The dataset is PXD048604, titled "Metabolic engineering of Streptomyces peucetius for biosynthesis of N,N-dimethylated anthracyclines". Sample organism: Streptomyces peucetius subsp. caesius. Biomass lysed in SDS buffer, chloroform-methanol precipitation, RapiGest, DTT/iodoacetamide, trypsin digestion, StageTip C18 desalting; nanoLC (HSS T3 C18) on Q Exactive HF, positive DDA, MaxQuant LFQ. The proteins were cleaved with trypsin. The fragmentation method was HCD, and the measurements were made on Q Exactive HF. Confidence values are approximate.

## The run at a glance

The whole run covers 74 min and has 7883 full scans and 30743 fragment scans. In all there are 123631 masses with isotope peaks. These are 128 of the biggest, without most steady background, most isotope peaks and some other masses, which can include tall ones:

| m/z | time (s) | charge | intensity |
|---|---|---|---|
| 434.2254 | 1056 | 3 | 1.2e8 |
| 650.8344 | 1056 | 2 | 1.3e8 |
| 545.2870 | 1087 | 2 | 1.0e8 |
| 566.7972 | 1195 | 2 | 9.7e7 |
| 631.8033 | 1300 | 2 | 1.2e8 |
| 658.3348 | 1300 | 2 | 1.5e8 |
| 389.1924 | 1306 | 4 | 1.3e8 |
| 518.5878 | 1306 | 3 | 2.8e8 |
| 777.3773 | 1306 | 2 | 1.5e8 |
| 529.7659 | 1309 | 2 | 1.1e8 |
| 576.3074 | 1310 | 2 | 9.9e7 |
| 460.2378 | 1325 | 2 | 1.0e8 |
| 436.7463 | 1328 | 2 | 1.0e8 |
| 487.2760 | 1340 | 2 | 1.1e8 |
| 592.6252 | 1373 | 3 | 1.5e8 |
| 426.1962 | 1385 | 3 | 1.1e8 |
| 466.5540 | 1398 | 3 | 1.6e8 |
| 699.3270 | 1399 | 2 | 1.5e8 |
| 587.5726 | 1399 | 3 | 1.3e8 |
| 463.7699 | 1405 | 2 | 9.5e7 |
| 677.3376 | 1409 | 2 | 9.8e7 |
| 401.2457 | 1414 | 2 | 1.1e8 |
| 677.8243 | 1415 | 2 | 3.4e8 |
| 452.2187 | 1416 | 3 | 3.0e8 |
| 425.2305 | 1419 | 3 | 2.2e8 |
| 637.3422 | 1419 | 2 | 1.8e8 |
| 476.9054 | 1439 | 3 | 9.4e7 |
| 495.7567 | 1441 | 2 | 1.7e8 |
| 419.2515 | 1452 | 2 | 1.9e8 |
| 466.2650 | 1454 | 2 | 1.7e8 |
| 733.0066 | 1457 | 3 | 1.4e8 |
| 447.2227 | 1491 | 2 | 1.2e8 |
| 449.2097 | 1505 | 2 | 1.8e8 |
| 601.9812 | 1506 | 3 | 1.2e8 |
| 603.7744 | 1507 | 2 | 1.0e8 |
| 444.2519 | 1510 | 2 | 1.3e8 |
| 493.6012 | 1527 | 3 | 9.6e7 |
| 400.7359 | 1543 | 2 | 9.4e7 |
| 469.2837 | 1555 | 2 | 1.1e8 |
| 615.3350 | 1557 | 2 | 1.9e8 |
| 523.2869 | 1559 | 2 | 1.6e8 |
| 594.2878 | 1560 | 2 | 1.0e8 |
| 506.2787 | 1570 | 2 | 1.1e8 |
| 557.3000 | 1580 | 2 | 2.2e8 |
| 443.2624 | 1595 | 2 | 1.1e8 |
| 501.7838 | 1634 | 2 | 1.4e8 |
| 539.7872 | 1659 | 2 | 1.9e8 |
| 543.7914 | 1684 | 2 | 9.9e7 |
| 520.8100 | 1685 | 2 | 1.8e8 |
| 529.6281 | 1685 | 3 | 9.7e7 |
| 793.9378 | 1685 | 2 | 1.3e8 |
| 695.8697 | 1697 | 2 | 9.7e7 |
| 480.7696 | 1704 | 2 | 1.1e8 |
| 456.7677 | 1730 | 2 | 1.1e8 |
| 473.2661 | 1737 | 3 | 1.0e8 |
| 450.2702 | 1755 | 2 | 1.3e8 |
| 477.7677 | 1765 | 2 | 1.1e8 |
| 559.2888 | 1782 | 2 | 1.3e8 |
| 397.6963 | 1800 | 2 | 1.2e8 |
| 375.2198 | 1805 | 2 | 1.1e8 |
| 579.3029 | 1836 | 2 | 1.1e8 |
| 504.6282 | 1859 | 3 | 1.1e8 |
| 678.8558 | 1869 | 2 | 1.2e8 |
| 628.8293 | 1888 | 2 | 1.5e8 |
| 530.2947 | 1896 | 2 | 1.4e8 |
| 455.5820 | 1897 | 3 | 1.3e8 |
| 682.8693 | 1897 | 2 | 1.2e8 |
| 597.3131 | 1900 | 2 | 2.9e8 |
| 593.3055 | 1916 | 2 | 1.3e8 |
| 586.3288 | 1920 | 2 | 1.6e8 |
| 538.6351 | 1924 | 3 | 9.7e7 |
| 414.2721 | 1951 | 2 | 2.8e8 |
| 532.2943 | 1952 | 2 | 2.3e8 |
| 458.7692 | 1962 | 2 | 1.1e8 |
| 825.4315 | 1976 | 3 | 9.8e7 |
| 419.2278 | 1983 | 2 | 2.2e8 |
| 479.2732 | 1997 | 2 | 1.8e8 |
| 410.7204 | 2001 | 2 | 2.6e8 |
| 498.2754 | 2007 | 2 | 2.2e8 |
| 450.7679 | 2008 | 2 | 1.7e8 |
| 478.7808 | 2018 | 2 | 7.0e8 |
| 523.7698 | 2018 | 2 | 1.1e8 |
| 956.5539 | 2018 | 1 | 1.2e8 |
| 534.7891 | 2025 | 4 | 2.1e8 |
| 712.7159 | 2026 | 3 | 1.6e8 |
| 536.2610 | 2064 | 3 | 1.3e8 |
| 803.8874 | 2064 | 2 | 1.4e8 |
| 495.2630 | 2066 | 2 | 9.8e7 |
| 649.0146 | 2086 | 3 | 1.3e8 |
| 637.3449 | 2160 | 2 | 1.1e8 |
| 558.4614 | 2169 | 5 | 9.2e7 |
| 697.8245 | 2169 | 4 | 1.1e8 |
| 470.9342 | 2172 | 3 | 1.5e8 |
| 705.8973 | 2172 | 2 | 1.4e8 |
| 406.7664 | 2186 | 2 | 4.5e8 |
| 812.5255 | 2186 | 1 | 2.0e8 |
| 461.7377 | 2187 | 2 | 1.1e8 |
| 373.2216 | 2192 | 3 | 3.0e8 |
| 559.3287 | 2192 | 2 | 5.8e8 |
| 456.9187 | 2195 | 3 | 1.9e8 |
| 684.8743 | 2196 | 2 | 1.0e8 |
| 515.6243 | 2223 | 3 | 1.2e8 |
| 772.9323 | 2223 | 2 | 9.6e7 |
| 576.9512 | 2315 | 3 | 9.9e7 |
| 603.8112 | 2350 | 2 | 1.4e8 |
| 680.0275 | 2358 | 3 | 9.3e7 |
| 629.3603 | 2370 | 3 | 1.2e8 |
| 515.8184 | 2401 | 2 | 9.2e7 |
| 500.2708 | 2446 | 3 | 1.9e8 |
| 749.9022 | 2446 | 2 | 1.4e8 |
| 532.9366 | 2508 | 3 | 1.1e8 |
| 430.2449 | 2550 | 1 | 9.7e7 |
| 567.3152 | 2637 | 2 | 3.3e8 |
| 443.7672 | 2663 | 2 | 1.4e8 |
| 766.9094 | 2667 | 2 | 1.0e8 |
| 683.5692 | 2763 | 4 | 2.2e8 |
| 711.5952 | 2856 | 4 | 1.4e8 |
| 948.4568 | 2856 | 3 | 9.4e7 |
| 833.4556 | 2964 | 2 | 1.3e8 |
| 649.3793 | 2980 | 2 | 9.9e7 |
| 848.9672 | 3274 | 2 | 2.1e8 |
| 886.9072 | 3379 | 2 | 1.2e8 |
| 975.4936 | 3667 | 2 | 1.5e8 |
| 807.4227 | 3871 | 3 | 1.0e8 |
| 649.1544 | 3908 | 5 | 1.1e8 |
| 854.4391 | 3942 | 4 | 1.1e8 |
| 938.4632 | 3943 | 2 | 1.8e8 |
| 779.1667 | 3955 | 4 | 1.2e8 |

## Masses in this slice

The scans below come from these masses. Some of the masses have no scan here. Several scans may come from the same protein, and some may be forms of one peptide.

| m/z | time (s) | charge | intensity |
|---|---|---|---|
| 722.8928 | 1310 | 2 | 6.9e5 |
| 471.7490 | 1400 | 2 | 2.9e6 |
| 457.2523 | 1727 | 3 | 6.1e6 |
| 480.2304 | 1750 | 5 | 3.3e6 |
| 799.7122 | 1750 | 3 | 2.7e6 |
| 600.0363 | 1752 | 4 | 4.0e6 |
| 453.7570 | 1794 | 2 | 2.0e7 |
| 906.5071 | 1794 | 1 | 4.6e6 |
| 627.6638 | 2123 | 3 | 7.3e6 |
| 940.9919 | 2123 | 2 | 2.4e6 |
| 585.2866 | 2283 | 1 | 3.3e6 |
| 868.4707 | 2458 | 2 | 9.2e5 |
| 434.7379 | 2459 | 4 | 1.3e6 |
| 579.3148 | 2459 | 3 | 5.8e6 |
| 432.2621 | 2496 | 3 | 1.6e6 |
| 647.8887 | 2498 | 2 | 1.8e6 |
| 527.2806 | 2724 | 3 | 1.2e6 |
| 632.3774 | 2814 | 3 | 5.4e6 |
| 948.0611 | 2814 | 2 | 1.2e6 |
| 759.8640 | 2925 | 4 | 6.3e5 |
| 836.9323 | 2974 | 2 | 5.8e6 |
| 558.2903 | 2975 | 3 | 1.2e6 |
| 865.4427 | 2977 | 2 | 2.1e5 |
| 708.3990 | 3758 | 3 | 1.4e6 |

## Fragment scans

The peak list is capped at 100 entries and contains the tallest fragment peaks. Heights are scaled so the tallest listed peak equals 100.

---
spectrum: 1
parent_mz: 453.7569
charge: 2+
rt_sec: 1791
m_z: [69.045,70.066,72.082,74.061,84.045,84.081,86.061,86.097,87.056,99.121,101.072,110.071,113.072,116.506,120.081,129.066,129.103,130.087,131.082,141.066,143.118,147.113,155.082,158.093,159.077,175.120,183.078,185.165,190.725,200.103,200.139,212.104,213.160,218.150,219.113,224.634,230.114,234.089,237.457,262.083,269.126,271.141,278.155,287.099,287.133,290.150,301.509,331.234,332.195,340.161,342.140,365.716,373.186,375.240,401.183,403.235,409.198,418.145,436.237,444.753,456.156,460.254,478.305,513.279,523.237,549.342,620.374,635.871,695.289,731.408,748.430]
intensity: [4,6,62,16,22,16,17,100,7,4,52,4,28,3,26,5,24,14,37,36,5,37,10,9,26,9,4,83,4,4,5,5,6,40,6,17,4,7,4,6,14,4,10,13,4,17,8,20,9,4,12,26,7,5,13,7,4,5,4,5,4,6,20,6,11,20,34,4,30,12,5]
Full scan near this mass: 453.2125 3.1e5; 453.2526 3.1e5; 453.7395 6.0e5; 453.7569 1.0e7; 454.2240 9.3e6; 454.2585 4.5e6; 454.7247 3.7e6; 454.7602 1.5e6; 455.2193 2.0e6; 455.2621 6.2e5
Leading candidate: GTQAAFLAK
Match confidence: firm, 99%
Next best: n/a
Protein: Adenylate kinase (adk, A0ABY6IA72)
Ions assigned:
86.10: imm. L/I
101.07: imm. Q
218.15: y2
131.08: a2
147.11: y1
141.07: b2-18
620.37: y6
120.08: imm. F
159.08: b2
129.10: y1-18
84.05: imm. Q-17
478.31: y4
331.23: y3
549.34: y5
290.15: internal AAF
84.08: imm. K-17
74.06: imm. T
130.09: y1-17
269.13: b3-18
731.41: y7-17
332.20: internal AFL
403.24: internal AAFL
219.11: internal AF
748.43: y7
212.10: internal TQ-18
200.14: y2-18
444.75: precursor-18(2+)
200.10: internal QA
287.13: b3
340.16: b4-18
230.11: internal TQ
271.14: internal QAA

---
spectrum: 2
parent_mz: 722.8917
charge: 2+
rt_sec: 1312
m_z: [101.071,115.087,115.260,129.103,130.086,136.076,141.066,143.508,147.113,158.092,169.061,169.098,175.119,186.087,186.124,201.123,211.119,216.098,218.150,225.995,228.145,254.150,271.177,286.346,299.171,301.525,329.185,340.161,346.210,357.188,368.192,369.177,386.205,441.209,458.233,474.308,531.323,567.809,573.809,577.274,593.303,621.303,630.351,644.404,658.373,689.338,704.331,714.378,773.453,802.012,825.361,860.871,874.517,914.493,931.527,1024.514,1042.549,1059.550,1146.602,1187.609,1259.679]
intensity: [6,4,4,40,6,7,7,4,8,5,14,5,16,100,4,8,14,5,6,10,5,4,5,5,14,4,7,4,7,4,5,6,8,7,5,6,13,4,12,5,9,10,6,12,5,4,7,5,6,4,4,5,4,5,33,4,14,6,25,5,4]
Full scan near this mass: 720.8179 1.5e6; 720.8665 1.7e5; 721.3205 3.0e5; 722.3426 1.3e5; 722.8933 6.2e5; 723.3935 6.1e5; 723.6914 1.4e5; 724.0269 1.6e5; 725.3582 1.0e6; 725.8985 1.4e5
Leading candidate: ANISQGTELGKQAK
Match confidence: firm, 99%
Next best: n/a
Protein: Adenylate kinase (adk, A0ABY6IA72)
Ions assigned:
186.09: b2
129.10: y1-18
931.53: y9
1146.60: y11
299.17: b3
169.06: b2-17
1042.55: y10-17
531.32: y5
644.40: y6
573.81: y11(2+)
201.12: y2-17
386.21: b4
147.11: y1
346.21: y3
329.19: y3-17
101.07: imm. Q
218.15: y2
130.09: y1-17
630.35: y12(2+)
474.31: y4
773.45: y7
369.18: b4-17
158.09: a2
368.19: b4-18
714.38: precursor-17(2+)
271.18: a3
914.49: y9-17
216.10: internal SQ
1259.68: y12
874.52: y8
186.12: internal GK

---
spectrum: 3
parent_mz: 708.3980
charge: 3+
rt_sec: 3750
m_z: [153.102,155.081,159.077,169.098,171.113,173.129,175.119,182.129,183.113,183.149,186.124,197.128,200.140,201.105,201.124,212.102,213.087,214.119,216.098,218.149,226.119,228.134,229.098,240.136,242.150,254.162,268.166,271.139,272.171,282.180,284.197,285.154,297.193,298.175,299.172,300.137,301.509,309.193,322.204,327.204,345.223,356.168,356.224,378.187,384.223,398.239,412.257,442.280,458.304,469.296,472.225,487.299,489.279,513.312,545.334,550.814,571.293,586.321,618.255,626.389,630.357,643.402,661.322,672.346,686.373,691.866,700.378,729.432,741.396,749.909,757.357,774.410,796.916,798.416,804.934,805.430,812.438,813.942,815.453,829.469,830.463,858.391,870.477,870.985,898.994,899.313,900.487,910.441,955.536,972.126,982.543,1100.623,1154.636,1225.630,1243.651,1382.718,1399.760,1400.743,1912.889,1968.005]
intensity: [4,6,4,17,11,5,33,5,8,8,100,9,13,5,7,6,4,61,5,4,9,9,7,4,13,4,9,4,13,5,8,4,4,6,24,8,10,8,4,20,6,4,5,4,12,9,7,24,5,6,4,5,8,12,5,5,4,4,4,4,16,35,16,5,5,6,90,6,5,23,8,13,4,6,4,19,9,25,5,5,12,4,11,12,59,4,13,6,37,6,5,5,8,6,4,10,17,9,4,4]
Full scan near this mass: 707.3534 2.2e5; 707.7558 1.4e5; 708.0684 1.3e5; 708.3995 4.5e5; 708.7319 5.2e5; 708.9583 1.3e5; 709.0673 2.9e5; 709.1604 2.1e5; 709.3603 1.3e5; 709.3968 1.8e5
Leading candidate: NVLGIQVPMATAVADVAAARR
Match confidence: firm, 99%
Next best: n/a
Protein: GuaB3 family IMP dehydrogenase-related protein (OGH68_21810, A0ABY6ID05)
Ions assigned:
186.12: a2
700.38: y14(2+)
214.12: b2
898.99: y18(2+)
955.54: y19(2+)
643.40: y6
175.12: y1
813.94: y16(2+)
299.17: internal GIQ
749.91: y15(2+)
327.20: b3
805.43: y16-17(2+)
1399.76: y14
242.15: internal IQ
200.14: internal QV-28
384.22: b4
870.99: y17(2+) M+1
171.11: internal LG
870.48: y17(2+)
1382.72: y14-17
812.44: y8-17
228.13: internal QV
398.24: internal GIQV
197.13: internal VP
284.20: internal LGI
300.14: internal PMA
1154.64: y12-17
309.19: b3-18
412.26: internal LGIQ
691.87: y14-17(2+)
982.54: y10-17
829.47: y8
741.40: y7-17
550.81: y11(2+)
1100.62: y11
472.23: internal PMATA
571.29: internal PMATAV
804.93: y16-18(2+)
322.20: y6(2+)

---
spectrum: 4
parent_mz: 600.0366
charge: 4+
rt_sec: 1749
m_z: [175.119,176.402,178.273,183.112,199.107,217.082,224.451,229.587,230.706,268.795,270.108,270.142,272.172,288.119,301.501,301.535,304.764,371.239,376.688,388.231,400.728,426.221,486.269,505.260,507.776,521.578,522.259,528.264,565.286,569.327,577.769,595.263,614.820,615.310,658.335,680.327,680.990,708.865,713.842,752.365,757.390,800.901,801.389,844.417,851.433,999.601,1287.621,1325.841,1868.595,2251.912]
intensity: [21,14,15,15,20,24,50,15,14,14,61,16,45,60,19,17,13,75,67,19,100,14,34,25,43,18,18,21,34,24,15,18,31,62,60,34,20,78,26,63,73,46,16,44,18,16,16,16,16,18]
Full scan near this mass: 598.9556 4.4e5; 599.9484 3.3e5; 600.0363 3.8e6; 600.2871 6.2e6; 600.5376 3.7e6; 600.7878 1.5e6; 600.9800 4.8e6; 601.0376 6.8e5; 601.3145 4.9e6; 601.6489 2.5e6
Leading candidate: ATDAPGKGHHWGMEAVHEDVPR
Match confidence: good, 90%
Next best: n/a
Protein: GuaB3 family IMP dehydrogenase-related protein (OGH68_21810, A0ABY6ID05)
Ions assigned:
371.24: y3
376.69: y6(2+)
752.37: y6
615.31: y5
270.11: b3-18
288.12: b3
272.17: y2
680.33: y18(3+)
486.27: y4
175.12: y1
851.43: y7
521.58: y13(3+)
426.22: y7(2+)

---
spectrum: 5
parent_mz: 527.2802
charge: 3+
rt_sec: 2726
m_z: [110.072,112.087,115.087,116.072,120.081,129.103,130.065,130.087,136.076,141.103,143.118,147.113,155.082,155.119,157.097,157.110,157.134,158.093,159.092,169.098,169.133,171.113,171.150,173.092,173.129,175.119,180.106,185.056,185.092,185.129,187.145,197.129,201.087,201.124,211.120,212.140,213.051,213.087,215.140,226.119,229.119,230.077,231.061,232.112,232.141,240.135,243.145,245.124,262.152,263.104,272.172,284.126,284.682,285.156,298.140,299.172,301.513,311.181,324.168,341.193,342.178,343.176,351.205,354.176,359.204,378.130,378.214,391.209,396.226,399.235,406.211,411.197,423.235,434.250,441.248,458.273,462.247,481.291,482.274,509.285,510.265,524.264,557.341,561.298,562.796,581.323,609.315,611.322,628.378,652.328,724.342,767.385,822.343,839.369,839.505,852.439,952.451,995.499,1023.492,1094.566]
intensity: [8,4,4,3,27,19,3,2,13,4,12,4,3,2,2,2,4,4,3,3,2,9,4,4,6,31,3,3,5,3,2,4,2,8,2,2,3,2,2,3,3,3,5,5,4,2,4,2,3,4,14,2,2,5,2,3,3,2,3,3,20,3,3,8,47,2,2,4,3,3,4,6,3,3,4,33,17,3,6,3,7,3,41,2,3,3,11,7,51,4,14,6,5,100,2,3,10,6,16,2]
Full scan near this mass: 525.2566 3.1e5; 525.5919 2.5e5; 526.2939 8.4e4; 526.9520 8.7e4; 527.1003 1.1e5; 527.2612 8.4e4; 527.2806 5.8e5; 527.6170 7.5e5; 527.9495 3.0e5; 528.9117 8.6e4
Leading candidate: RAYAFDDIAVVPSR
Match confidence: firm, 99%
Next best: n/a
Protein: GuaB3 family IMP dehydrogenase-related protein (OGH68_21810, A0ABY6ID05)
Ions assigned:
839.37: b7
628.38: y6
359.20: y3
557.34: y5
458.27: y4
175.12: y1
120.08: imm. F
342.18: y3-17
462.25: b4
1023.49: b9
724.34: b6
136.08: imm. Y
143.12: internal AV-28
609.32: b5
952.45: b8
171.11: internal AV
201.12: internal DI-28
611.32: b11(2+)
995.50: a9
822.34: b7-17
185.09: internal PS
231.06: internal DD
158.09: y1-17
157.13: internal IA-28
112.09: imm. R-17
263.10: internal FD
441.25: y4-17
391.21: b3
197.13: internal VP
262.15: y2
180.11: y3(2+)
341.19: y3-18
434.25: a4
185.13: internal IA
581.32: a5
229.12: internal DI
378.13: internal FDD
157.10: internal PS-28
169.13: internal VP-28
157.11: y1-18
245.12: y2-17
211.12: b2-17

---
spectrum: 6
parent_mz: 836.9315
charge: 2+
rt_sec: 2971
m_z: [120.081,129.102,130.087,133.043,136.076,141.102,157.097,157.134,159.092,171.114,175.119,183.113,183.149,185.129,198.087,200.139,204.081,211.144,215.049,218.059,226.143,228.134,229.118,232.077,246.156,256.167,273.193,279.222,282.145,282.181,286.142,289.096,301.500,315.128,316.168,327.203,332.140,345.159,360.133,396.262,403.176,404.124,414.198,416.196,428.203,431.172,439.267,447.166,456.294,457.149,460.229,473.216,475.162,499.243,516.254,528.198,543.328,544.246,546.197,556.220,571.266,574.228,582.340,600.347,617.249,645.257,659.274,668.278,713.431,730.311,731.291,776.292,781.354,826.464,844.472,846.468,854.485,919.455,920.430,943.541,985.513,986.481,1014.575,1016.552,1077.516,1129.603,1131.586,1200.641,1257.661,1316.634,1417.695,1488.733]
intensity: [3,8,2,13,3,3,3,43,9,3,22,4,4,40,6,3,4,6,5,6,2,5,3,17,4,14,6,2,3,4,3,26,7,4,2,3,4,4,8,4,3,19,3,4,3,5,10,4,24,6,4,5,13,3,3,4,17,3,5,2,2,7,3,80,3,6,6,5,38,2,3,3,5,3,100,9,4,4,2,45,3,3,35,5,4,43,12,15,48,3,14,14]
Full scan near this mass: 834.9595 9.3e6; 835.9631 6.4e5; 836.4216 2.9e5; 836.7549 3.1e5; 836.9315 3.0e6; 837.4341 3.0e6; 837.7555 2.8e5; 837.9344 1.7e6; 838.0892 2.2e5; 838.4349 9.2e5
Leading candidate: AIAC(cam)GADAVMIGSPLAR
Match confidence: firm, 99%
Next best: n/a
Protein: GuaB3 family IMP dehydrogenase-related protein (OGH68_21810, A0ABY6ID05)
Ions assigned:
844.47: y8
600.35: y6
1257.66: y13
943.54: y9
1129.60: y11
157.13: a2
185.13: b2
713.43: y7
1014.58: y10
289.10: internal AC(cam)G
456.29: y4
175.12: y1
404.12: internal C(cam)GAD
543.33: y5
232.08: internal AC(cam)
1200.64: y12
256.17: b3
1417.70: y14
1488.73: y15
133.04: imm. C(cam)
439.27: y4-17
360.13: internal AC(cam)GA
211.14: internal PL
218.06: internal C(cam)G
473.22: b5
246.16: y2
345.16: internal IAC(cam)
183.15: internal PL-28
282.18: internal PLA
204.08: internal AC(cam)-28
315.13: internal GADA
416.20: b4
286.14: internal DAV
826.46: y8-18
582.34: y6-18
171.11: internal AV
730.31: b8

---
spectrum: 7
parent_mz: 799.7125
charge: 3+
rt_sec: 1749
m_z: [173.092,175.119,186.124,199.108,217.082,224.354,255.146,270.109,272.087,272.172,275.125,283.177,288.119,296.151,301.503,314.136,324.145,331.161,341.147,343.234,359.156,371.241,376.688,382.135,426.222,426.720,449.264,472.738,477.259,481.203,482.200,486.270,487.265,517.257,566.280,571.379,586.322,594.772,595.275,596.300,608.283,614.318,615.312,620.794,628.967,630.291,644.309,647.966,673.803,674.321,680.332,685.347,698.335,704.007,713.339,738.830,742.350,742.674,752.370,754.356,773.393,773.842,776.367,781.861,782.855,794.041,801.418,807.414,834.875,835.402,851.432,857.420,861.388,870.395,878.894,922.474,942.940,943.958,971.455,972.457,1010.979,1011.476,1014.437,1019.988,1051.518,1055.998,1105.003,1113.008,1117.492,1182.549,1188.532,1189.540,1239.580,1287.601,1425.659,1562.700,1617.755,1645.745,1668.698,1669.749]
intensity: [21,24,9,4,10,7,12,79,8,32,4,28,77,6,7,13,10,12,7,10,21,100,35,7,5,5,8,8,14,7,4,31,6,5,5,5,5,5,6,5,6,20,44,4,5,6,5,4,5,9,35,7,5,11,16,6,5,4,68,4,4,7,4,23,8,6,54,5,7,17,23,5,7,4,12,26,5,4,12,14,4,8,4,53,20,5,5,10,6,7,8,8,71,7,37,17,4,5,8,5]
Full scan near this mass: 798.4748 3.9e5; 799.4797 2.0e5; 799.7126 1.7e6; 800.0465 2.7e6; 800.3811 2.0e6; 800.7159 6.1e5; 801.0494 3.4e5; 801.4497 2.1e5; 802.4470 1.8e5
Same neutral mass as scan 4, at another charge and at about the same time. The peaks in common include that scan's y2, y3, y4, y5, y6, y6(2+), y7 and y7(2+).
Leading candidate: ATDAPGKGHHWGMEAVHEDVPR
Match confidence: firm, 99%
Next best: n/a
Protein: GuaB3 family IMP dehydrogenase-related protein (OGH68_21810, A0ABY6ID05)
Ions assigned:
371.24: y3
270.11: b3-18
288.12: b3
1239.58: y11
752.37: y6
1019.99: y18(2+)
615.31: y5
1425.66: y12
680.33: b8-18
376.69: y6(2+)
272.17: y2
486.27: y4
283.18: internal PGK
922.47: y8
175.12: y1
851.43: y7
781.86: y13(2+)
359.16: b4
173.09: b2
1051.52: y9
614.32: internal PGKGHH
835.40: b9
1562.70: y13
713.34: y12(2+)
972.46: b10
477.26: internal PGKGH
255.15: y2-17
878.89: y15(2+)
331.16: a4
971.46: y17(2+)
704.01: y19(3+)
217.08: internal TD
324.15: internal HW
1113.01: y20(2+)
186.12: y3(2+)
1011.48: y18-17(2+)
1182.55: y10
341.15: b4-18
773.84: b15(2+)
382.14: internal HED
481.20: internal VHED
794.04: precursor-17(3+)
296.15: internal HW-28
608.28: b12(2+)
1645.75: b16
517.26: y9-18(2+)
673.80: b13(2+)
698.34: b8
742.35: y20(3+)
942.94: y16(2+)
426.72: y7(2+) M+1
426.22: y7(2+)
807.41: a9
870.40: y15-17(2+)
1010.98: y18-18(2+)
275.13: internal HH
1617.76: a16

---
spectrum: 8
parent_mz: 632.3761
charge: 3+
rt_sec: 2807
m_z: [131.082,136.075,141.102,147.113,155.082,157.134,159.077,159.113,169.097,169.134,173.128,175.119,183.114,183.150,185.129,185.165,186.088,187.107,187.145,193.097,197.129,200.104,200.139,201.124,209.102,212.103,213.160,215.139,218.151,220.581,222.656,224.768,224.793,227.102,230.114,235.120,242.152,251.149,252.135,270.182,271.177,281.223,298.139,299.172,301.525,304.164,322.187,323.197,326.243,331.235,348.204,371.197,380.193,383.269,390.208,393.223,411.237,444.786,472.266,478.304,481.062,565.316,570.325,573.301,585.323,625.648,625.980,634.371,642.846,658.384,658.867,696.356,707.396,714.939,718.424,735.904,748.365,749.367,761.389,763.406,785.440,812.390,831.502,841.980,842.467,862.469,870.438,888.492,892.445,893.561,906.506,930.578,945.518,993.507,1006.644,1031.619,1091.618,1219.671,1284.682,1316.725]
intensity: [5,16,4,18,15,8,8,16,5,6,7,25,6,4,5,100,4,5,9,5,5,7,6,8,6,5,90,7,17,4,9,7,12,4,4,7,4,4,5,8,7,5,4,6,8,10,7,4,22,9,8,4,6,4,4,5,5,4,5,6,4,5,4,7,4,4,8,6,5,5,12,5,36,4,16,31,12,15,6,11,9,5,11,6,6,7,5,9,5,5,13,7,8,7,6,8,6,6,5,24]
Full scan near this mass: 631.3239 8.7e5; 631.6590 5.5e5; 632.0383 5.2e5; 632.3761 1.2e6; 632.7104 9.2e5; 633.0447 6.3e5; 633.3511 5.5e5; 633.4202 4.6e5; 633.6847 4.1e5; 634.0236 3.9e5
Relative to scan 1, the neutral mass is about 988.61 Da heavier. The peaks in common include that scan's y1, y2, y3 and y4.
Leading candidate: IVLVGPPGAGKGTQAAFLAK
Match confidence: firm, 99%
Next best: n/a
Protein: Adenylate kinase (adk, A0ABY6IA72)
Ions assigned:
185.17: a2
213.16: b2
707.40: y15(2+)
735.90: y16(2+)
1316.73: y14
326.24: b3
147.11: y1
218.15: y2
155.08: internal GP
906.51: y9
658.87: y14(2+)
888.49: y9-18
785.44: y17(2+)
331.24: y3
159.08: internal GT
270.18: internal LVG
157.13: internal LA-28
201.12: y2-17
200.10: internal QA
841.98: y18(2+)
1091.62: y11
1219.67: y13
478.30: y4
200.14: y2-18
380.19: internal PPGAG
131.08: internal GT-28
252.14: internal GPP
185.13: internal LA
212.10: internal TQ-18
411.24: internal PGAGK
230.11: internal TQ
186.09: internal GAG

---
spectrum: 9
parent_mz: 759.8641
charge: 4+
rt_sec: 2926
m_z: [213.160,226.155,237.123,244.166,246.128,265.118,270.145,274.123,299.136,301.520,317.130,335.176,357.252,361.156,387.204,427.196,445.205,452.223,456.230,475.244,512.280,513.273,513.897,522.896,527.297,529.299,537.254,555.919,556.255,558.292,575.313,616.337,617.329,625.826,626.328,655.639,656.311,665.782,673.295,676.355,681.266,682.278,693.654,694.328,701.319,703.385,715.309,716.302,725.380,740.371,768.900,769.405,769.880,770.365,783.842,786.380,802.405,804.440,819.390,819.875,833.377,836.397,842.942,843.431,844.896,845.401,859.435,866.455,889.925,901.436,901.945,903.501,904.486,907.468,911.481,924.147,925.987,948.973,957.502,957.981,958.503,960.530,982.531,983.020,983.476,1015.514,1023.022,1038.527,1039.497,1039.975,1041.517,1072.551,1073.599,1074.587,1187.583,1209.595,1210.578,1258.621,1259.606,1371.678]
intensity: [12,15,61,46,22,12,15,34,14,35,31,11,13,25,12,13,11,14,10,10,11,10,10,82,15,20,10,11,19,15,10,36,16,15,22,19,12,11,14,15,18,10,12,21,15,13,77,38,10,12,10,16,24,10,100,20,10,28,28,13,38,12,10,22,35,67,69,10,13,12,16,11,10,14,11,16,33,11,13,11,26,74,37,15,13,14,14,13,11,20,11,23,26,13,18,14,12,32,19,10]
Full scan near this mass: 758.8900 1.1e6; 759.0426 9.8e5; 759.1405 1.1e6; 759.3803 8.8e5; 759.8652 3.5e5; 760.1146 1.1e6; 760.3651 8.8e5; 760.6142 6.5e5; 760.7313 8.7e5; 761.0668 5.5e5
Leading candidate: RDYMDESGGRYVHVIADGGVGWSGDLPK
Match confidence: firm, 99%
Next best: n/a
Protein: GuaB3 family IMP dehydrogenase-related protein (OGH68_21810, A0ABY6ID05)
Ions assigned:
783.84: b13(2+)
522.90: b13(3+)
715.31: b12(2+)
859.44: y8
244.17: y2
833.38: b14(2+)
616.34: y6
1258.62: y13
958.50: y9
1072.55: y11
1039.98: b19(2+)
529.30: y5
655.64: b17(3+)
556.26: b14(3+) M+1
681.27: b5
1187.58: y12
226.16: y2-18
1015.51: y10
357.25: y3
889.93: b15(2+)
693.65: b19(3+)
555.92: b14(3+)
665.78: b11(2+)
512.28: y5-17
802.41: y7
1371.68: y14
Probably co-isolated: SGTAQIGVTGLAVMGR, charge 2, m/z 759.41; its peaks: b5 445.21, b6 558.29, y8 804.44, y10 960.53

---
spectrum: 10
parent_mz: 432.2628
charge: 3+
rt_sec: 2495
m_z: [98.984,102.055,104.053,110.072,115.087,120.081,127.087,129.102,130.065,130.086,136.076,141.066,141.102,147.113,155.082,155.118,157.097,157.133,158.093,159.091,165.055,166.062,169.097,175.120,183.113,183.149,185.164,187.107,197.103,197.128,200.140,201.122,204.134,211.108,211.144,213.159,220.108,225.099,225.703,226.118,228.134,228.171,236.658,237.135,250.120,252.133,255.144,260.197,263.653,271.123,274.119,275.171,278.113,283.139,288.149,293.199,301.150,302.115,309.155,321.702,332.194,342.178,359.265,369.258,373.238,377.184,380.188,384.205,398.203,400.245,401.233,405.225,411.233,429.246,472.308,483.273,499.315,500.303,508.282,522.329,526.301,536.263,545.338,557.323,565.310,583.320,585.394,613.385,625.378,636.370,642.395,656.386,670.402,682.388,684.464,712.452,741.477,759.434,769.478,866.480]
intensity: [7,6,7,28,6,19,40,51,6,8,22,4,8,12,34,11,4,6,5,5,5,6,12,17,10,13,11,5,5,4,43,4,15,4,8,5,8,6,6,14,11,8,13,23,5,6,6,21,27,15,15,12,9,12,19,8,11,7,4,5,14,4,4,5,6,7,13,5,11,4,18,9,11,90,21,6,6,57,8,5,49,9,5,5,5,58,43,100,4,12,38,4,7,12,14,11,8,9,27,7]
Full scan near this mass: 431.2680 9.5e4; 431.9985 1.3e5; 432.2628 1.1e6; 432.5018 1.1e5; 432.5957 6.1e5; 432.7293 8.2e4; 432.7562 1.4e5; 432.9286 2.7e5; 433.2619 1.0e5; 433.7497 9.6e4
Leading candidate: MRIVLVGPPGAGK
Match confidence: firm, 99%
Next best: n/a
Protein: Adenylate kinase (adk, A0ABY6IA72)
Ions assigned:
613.39: b5
429.25: y5
583.32: y7
500.30: b4
129.10: y1-18
526.30: y6
585.39: a5
127.09: internal GP-28
155.08: internal GP
769.48: b7
263.65: y6(2+)
472.31: a4
288.15: b2
401.23: b3
204.13: y2
271.12: b2-17
332.19: y4
684.46: a6
226.12: internal PGA
682.39: y8
275.17: y3
147.11: y1
283.14: internal PGAG
712.45: b6
185.16: internal IV-28
130.09: y1-17
741.48: a7
104.05: imm. M
373.24: a3
483.27: b4-17
252.13: internal GPP
384.21: b3-17
187.11: y2-17
213.16: internal IV
201.12: b3(2+)
157.10: internal VG
309.16: internal GPPG

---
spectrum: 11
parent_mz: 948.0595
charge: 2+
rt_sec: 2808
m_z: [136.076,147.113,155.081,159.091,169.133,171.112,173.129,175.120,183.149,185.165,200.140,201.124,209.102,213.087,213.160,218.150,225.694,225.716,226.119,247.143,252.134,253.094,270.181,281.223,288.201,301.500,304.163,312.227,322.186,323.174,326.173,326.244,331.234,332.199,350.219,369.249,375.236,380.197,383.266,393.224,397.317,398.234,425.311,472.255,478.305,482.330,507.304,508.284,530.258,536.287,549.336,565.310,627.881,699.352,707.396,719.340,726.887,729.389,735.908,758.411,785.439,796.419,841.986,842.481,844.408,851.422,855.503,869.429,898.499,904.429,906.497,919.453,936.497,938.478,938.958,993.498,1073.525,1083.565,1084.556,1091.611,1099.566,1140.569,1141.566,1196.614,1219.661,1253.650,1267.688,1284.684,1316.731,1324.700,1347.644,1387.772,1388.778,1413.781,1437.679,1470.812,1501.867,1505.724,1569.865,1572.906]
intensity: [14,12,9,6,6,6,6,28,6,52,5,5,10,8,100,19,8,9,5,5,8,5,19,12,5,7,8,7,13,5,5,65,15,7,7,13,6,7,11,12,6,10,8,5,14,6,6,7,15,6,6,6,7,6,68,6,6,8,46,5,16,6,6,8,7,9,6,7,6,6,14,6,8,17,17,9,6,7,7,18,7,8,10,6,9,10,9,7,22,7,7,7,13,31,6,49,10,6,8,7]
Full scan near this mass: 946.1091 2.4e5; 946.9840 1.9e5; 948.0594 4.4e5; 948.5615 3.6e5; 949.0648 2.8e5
Same neutral mass as scan 8, at another charge and at about the same time. Recurring here: scan 8's y9, y11, y13, y14, y15(2+), y16(2+), y17(2+) and y18(2+).
Leading candidate: IVLVGPPGAGKGTQAAFLAK
Match confidence: firm, 99%
Next best: n/a
Protein: Adenylate kinase (adk, A0ABY6IA72)
Ions assigned:
213.16: b2
707.40: y15(2+)
326.24: b3
185.17: a2
1470.81: y16
735.91: y16(2+)
1413.78: y15
1316.73: y14
218.15: y2
270.18: internal LVG
1091.61: y11
785.44: y17(2+)
331.23: y3
478.31: y4
906.50: y9
369.25: internal VLVG
147.11: y1
1219.66: y13
155.08: internal GP
842.48: y18(2+) M+1
1569.87: y17
425.31: b4
252.13: internal GPP
312.23: internal VLV
508.28: internal PPGAGK
332.20: internal AFL
397.32: a4
482.33: b5
841.99: y18(2+)
549.34: y5
226.12: internal PGA
201.12: y2-17
200.14: y2-18

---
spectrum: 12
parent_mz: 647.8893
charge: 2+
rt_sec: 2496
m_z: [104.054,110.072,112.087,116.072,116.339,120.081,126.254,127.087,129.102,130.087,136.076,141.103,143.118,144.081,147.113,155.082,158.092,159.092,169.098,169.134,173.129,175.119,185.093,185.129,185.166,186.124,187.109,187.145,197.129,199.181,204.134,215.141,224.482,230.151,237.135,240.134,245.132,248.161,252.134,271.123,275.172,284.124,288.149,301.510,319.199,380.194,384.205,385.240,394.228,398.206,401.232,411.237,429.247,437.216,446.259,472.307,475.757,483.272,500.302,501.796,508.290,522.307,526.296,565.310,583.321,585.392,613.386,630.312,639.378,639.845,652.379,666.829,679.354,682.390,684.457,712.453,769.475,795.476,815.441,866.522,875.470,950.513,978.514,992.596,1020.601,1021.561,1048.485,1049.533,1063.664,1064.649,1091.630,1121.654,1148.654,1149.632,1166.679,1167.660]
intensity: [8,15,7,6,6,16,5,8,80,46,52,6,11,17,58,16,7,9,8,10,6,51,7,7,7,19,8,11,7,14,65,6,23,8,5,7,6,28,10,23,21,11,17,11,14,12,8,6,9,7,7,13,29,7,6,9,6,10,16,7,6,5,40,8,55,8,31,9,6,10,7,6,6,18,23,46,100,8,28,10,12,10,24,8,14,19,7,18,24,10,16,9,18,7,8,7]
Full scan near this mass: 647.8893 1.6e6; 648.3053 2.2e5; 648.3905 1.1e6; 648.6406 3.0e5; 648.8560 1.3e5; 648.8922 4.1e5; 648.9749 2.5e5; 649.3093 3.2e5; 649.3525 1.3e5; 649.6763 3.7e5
The same neutral mass as scan 10, in a different charge state and at about the same time. The peaks in common include that scan's b7, y1, y2, y3, y5, y6, y7 and y8.
Leading candidate: MRIVLVGPPGAGK
Match confidence: firm, 99%
Next best: n/a
Protein: Adenylate kinase (adk, A0ABY6IA72)
Ions assigned:
769.48: b7
129.10: y1-18
204.13: y2
147.11: y1
583.32: y7
130.09: y1-17
712.45: b6
526.30: y6
613.39: b5
429.25: y5
684.46: a6
271.12: b2-17
275.17: y3
186.12: y2-18
1148.65: b12
682.39: y8
288.15: b2
1091.63: b11
155.08: internal GP
500.30: b4
1020.60: b10
380.19: internal PPGAG
483.27: b4-17
252.13: internal GPP
866.52: b8
472.31: a4
187.11: y2-17
585.39: a5
384.21: b3-17
795.48: y9
127.09: internal GP-28
104.05: imm. M
112.09: imm. R-17
401.23: b3
501.80: b10-18(2+)
639.38: precursor-17(2+)
385.24: b7(2+)

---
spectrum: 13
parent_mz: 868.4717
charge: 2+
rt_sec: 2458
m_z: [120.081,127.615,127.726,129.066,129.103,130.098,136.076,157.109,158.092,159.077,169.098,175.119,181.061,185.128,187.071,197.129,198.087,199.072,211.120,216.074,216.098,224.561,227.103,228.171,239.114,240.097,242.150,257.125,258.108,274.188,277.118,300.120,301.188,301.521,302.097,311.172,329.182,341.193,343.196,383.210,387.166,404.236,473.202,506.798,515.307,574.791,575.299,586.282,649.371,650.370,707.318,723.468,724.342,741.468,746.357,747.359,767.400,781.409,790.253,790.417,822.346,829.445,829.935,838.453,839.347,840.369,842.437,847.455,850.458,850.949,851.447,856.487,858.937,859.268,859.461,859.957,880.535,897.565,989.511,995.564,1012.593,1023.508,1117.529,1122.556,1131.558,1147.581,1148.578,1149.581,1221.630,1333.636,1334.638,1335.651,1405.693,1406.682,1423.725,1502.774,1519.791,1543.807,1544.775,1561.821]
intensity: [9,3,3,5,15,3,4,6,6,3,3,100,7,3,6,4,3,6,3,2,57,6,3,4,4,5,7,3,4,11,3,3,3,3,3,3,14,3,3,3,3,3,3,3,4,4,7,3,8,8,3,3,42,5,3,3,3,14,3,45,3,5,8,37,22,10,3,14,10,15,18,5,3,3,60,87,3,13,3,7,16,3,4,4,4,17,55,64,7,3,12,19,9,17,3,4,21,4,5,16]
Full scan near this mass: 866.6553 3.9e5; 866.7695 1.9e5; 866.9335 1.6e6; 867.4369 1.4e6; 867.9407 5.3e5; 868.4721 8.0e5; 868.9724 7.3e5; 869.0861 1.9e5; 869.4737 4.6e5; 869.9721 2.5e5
Against scan 5, this peptide measures about 156.11 Da heavier. The peaks in common include that scan's b6 and y1. Shifted by that mass: scan 5's y3 to 515.31 (y4 here).
Leading candidate: RAYAFDDIAVVPSRR
Match confidence: firm, 99%
Next best: n/a
Protein: GuaB3 family IMP dehydrogenase-related protein (OGH68_21810, A0ABY6ID05)
Ions assigned:
175.12: y1
859.96: precursor-17(2+)
859.46: precursor-18(2+)
790.42: y14(2+)
724.34: b6
1012.59: y9
1561.82: b14
781.41: b14(2+)
897.57: y8
1405.69: b13
120.08: imm. F
995.56: y9-17
1221.63: b11
158.09: y1-17
157.11: y1-18
1544.78: b14-17
1543.81: b14-18
1122.56: b10
197.13: internal VP
136.08: imm. Y
515.31: y4
341.19: internal PSR
707.32: b6-17
185.13: internal IA
822.35: b7-17
880.54: y8-17
211.12: b2-17
506.80: y9(2+)

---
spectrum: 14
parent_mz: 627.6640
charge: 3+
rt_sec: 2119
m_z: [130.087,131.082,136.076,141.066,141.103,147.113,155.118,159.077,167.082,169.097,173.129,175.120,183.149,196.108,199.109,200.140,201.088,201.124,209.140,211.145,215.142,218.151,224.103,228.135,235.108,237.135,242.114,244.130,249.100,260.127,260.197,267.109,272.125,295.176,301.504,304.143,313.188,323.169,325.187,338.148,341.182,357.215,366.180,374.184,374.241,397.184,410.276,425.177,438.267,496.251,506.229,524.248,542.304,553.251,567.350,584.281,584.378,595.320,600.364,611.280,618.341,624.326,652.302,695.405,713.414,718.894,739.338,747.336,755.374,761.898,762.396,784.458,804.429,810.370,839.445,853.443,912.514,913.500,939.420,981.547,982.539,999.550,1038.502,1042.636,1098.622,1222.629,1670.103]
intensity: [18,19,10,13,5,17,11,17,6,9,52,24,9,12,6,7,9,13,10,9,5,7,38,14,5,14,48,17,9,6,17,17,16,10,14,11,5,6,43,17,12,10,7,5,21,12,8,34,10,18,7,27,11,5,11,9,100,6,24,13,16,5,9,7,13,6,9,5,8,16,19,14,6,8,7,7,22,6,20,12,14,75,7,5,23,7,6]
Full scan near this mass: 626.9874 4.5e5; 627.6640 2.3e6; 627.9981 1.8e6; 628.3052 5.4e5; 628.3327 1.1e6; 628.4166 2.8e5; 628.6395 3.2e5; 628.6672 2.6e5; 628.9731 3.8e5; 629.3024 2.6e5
Leading candidate: GTTVSAEHVSGAAEPLNLK
Match confidence: firm, 99%
Next best: n/a
Protein: GuaB3 family IMP dehydrogenase-related protein (OGH68_21810, A0ABY6ID05)
Ions assigned:
584.38: y5
999.55: y10
173.13: internal TV-28
242.11: b3-18
325.19: internal PLN
425.18: internal SAEH
1098.62: y11
912.51: y9
374.24: y3
762.40: y15(2+) M+1
131.08: a2
130.09: y1-17
159.08: b2
267.11: internal EH
260.20: y2
244.13: internal VSG
147.11: y1
338.15: internal AEH
272.13: internal AAE
761.90: y15(2+)
618.34: y12(2+)
237.14: internal HV
784.46: y7
228.14: internal LN
713.41: y6
141.07: b2-18
201.12: internal TV
981.55: y10-18
341.18: b4-18
567.35: y5-17
209.14: internal HV-28
357.22: y6(2+)
249.10: internal EH-18
211.15: internal PL
201.09: internal AE
183.15: internal PL-28
366.18: internal EHV
695.41: y6-18
853.44: y17-17(2+)
200.14: internal LN-28
260.13: b3

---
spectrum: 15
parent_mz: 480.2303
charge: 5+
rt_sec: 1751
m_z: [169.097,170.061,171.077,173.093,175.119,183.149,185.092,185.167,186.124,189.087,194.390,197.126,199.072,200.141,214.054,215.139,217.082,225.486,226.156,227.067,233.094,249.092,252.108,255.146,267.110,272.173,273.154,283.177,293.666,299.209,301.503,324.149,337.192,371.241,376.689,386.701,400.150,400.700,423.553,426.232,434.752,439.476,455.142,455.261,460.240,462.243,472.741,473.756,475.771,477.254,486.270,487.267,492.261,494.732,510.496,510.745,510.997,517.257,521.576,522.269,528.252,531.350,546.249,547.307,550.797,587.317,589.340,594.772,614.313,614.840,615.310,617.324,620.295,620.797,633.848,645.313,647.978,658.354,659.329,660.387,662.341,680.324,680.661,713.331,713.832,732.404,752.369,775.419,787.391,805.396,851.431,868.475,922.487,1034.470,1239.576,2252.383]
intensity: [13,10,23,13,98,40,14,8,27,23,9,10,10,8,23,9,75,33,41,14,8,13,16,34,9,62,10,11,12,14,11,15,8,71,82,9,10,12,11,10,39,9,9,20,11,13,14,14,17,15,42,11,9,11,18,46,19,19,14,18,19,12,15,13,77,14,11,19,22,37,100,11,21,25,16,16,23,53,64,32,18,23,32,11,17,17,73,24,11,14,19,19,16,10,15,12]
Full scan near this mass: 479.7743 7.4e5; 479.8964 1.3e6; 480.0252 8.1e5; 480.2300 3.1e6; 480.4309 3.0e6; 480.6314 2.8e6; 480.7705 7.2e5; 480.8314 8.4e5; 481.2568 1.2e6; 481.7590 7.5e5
The same neutral mass as scan 7, in a different charge state and at about the same time. Shared peaks include that scan's y4, y5, y6, y6(2+), y7, y8, y11 and y12(2+).
Leading candidate: ATDAPGKGHHWGMEAVHEDVPR
Match confidence: firm, 99%
Next best: n/a
Protein: GuaB3 family IMP dehydrogenase-related protein (OGH68_21810, A0ABY6ID05)
Ions assigned:
615.31: y5
175.12: y1
376.69: y6(2+)
752.37: y6
371.24: y3
272.17: y2
486.27: y4
255.15: y2-17
680.66: y18(3+) M+1
186.12: y3(2+)
620.80: y11(2+) M+1
647.98: y17(3+)
680.32: y18(3+)
614.31: internal PGKGHH
620.30: y11(2+)
851.43: y7
517.26: y9-18(2+)
713.83: y12(2+) M+1
922.49: y8
1239.58: y11
521.58: y13(3+)
173.09: b2
283.18: internal PGK
713.33: y12(2+)
460.24: internal KGHH

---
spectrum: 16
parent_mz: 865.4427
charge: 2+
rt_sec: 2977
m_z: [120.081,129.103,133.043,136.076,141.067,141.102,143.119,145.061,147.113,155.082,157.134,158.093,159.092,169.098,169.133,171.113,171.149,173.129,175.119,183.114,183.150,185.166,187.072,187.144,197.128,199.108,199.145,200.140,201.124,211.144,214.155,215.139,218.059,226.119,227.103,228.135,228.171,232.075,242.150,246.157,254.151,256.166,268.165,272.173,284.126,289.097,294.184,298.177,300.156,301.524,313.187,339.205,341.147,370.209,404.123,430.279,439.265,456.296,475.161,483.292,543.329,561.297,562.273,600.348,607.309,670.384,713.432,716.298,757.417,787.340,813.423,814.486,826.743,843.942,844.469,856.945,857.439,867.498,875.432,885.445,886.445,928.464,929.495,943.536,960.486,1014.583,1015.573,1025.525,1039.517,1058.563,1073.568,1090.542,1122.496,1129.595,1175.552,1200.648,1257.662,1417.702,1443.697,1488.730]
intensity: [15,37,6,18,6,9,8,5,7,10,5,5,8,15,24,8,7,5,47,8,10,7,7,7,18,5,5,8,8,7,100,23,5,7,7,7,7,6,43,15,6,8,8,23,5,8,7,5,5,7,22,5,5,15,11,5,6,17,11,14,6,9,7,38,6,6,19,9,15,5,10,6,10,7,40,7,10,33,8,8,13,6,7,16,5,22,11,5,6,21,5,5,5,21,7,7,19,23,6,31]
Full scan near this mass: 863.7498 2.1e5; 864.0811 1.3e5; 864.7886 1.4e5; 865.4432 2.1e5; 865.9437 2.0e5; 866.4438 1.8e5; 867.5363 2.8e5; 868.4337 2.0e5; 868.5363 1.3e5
Against scan 6, the neutral mass is about 57.02 Da heavier. Shared peaks include that scan's y8, y9, y10, y11, y12, y13, y14 and y15. Shifted by that mass: scan 6's b2 to 242.15, b3 to 313.19, b8 to 787.34.
Leading candidate: (cam)-AIAC(cam)GADAVMIGSPLAR
Match confidence: fair, 70%
Next best: n/a
Protein: GuaB3 family IMP dehydrogenase-related protein (OGH68_21810, A0ABY6ID05), if the peptide is right
Ions assigned:
214.16: a2
175.12: y1
242.15: b2
844.47: y8
600.35: y6
1488.73: y15
1417.70: y14
313.19: b3
1014.58: y10
1129.60: y11
713.43: y7
1257.66: y13
456.30: y4
943.54: y9
246.16: y2
404.12: internal C(cam)GAD
183.15: internal PL-28
716.30: b7
143.12: internal AV-28
171.11: internal AV
289.10: internal AC(cam)G
187.07: internal AD
1200.65: y12
211.14: internal PL
133.04: imm. C(cam)
439.27: y4-17
232.08: internal AC(cam)
543.33: y5
298.18: internal SPL
158.09: y1-17
145.06: internal GS
787.34: b8
218.06: internal C(cam)G

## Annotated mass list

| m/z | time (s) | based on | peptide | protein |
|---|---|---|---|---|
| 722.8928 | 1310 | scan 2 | ANISQGTELGKQAK | adk |
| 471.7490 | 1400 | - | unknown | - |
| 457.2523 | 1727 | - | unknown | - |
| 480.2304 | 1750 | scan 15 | ATDAPGKGHHWGMEAVHEDVPR | GuaB3 family IMP dehydrogenase-related protein (A0ABY6ID05) |
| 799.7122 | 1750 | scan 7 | ATDAPGKGHHWGMEAVHEDVPR | GuaB3 family IMP dehydrogenase-related protein (A0ABY6ID05) |
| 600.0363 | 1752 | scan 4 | ATDAPGKGHHWGMEAVHEDVPR | GuaB3 family IMP dehydrogenase-related protein (A0ABY6ID05) |
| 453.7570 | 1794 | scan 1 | GTQAAFLAK | adk |
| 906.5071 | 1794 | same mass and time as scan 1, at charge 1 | GTQAAFLAK | adk |
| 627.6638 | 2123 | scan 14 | GTTVSAEHVSGAAEPLNLK | GuaB3 family IMP dehydrogenase-related protein (A0ABY6ID05) |
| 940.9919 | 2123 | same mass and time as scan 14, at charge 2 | GTTVSAEHVSGAAEPLNLK | GuaB3 family IMP dehydrogenase-related protein (A0ABY6ID05) |
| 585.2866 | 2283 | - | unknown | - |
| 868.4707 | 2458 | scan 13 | RAYAFDDIAVVPSRR | GuaB3 family IMP dehydrogenase-related protein (A0ABY6ID05) |
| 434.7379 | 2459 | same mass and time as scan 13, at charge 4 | RAYAFDDIAVVPSRR | GuaB3 family IMP dehydrogenase-related protein (A0ABY6ID05) |
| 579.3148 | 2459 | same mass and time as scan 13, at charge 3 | RAYAFDDIAVVPSRR | GuaB3 family IMP dehydrogenase-related protein (A0ABY6ID05) |
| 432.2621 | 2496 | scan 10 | MRIVLVGPPGAGK | adk |
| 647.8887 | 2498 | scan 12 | MRIVLVGPPGAGK | adk |
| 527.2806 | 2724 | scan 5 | RAYAFDDIAVVPSR | GuaB3 family IMP dehydrogenase-related protein (A0ABY6ID05) |
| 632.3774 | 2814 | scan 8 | IVLVGPPGAGKGTQAAFLAK | adk |
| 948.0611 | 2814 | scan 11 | IVLVGPPGAGKGTQAAFLAK | adk |
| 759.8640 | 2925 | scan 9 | RDYMDESGGRYVHVIADGGVGWSGDLPK | GuaB3 family IMP dehydrogenase-related protein (A0ABY6ID05) |
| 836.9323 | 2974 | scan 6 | AIAC(cam)GADAVMIGSPLAR | GuaB3 family IMP dehydrogenase-related protein (A0ABY6ID05) |
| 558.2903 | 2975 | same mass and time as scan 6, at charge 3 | AIAC(cam)GADAVMIGSPLAR | GuaB3 family IMP dehydrogenase-related protein (A0ABY6ID05) |
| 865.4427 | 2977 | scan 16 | (cam)-AIAC(cam)GADAVMIGSPLAR (uncertain) | GuaB3 family IMP dehydrogenase-related protein (A0ABY6ID05), if the peptide is right |
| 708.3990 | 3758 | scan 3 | NVLGIQVPMATAVADVAAARR | GuaB3 family IMP dehydrogenase-related protein (A0ABY6ID05) |

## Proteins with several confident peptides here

- Scans 1, 2, 8, 10, 11 and 12: 4 peptides of Adenylate kinase (adk, A0ABY6IA72). These scans cover residues 1-22 and 37-50 of its 221 residues.
- Scans 3, 4, 5, 6, 7, 9, 13, 14 and 15: 7 peptides of GuaB3 family IMP dehydrogenase-related protein (OGH68_21810, A0ABY6ID05). These scans cover residues 14-28, 162-180 and 226-312 of its 374 residues. Scan 16 may belong here too.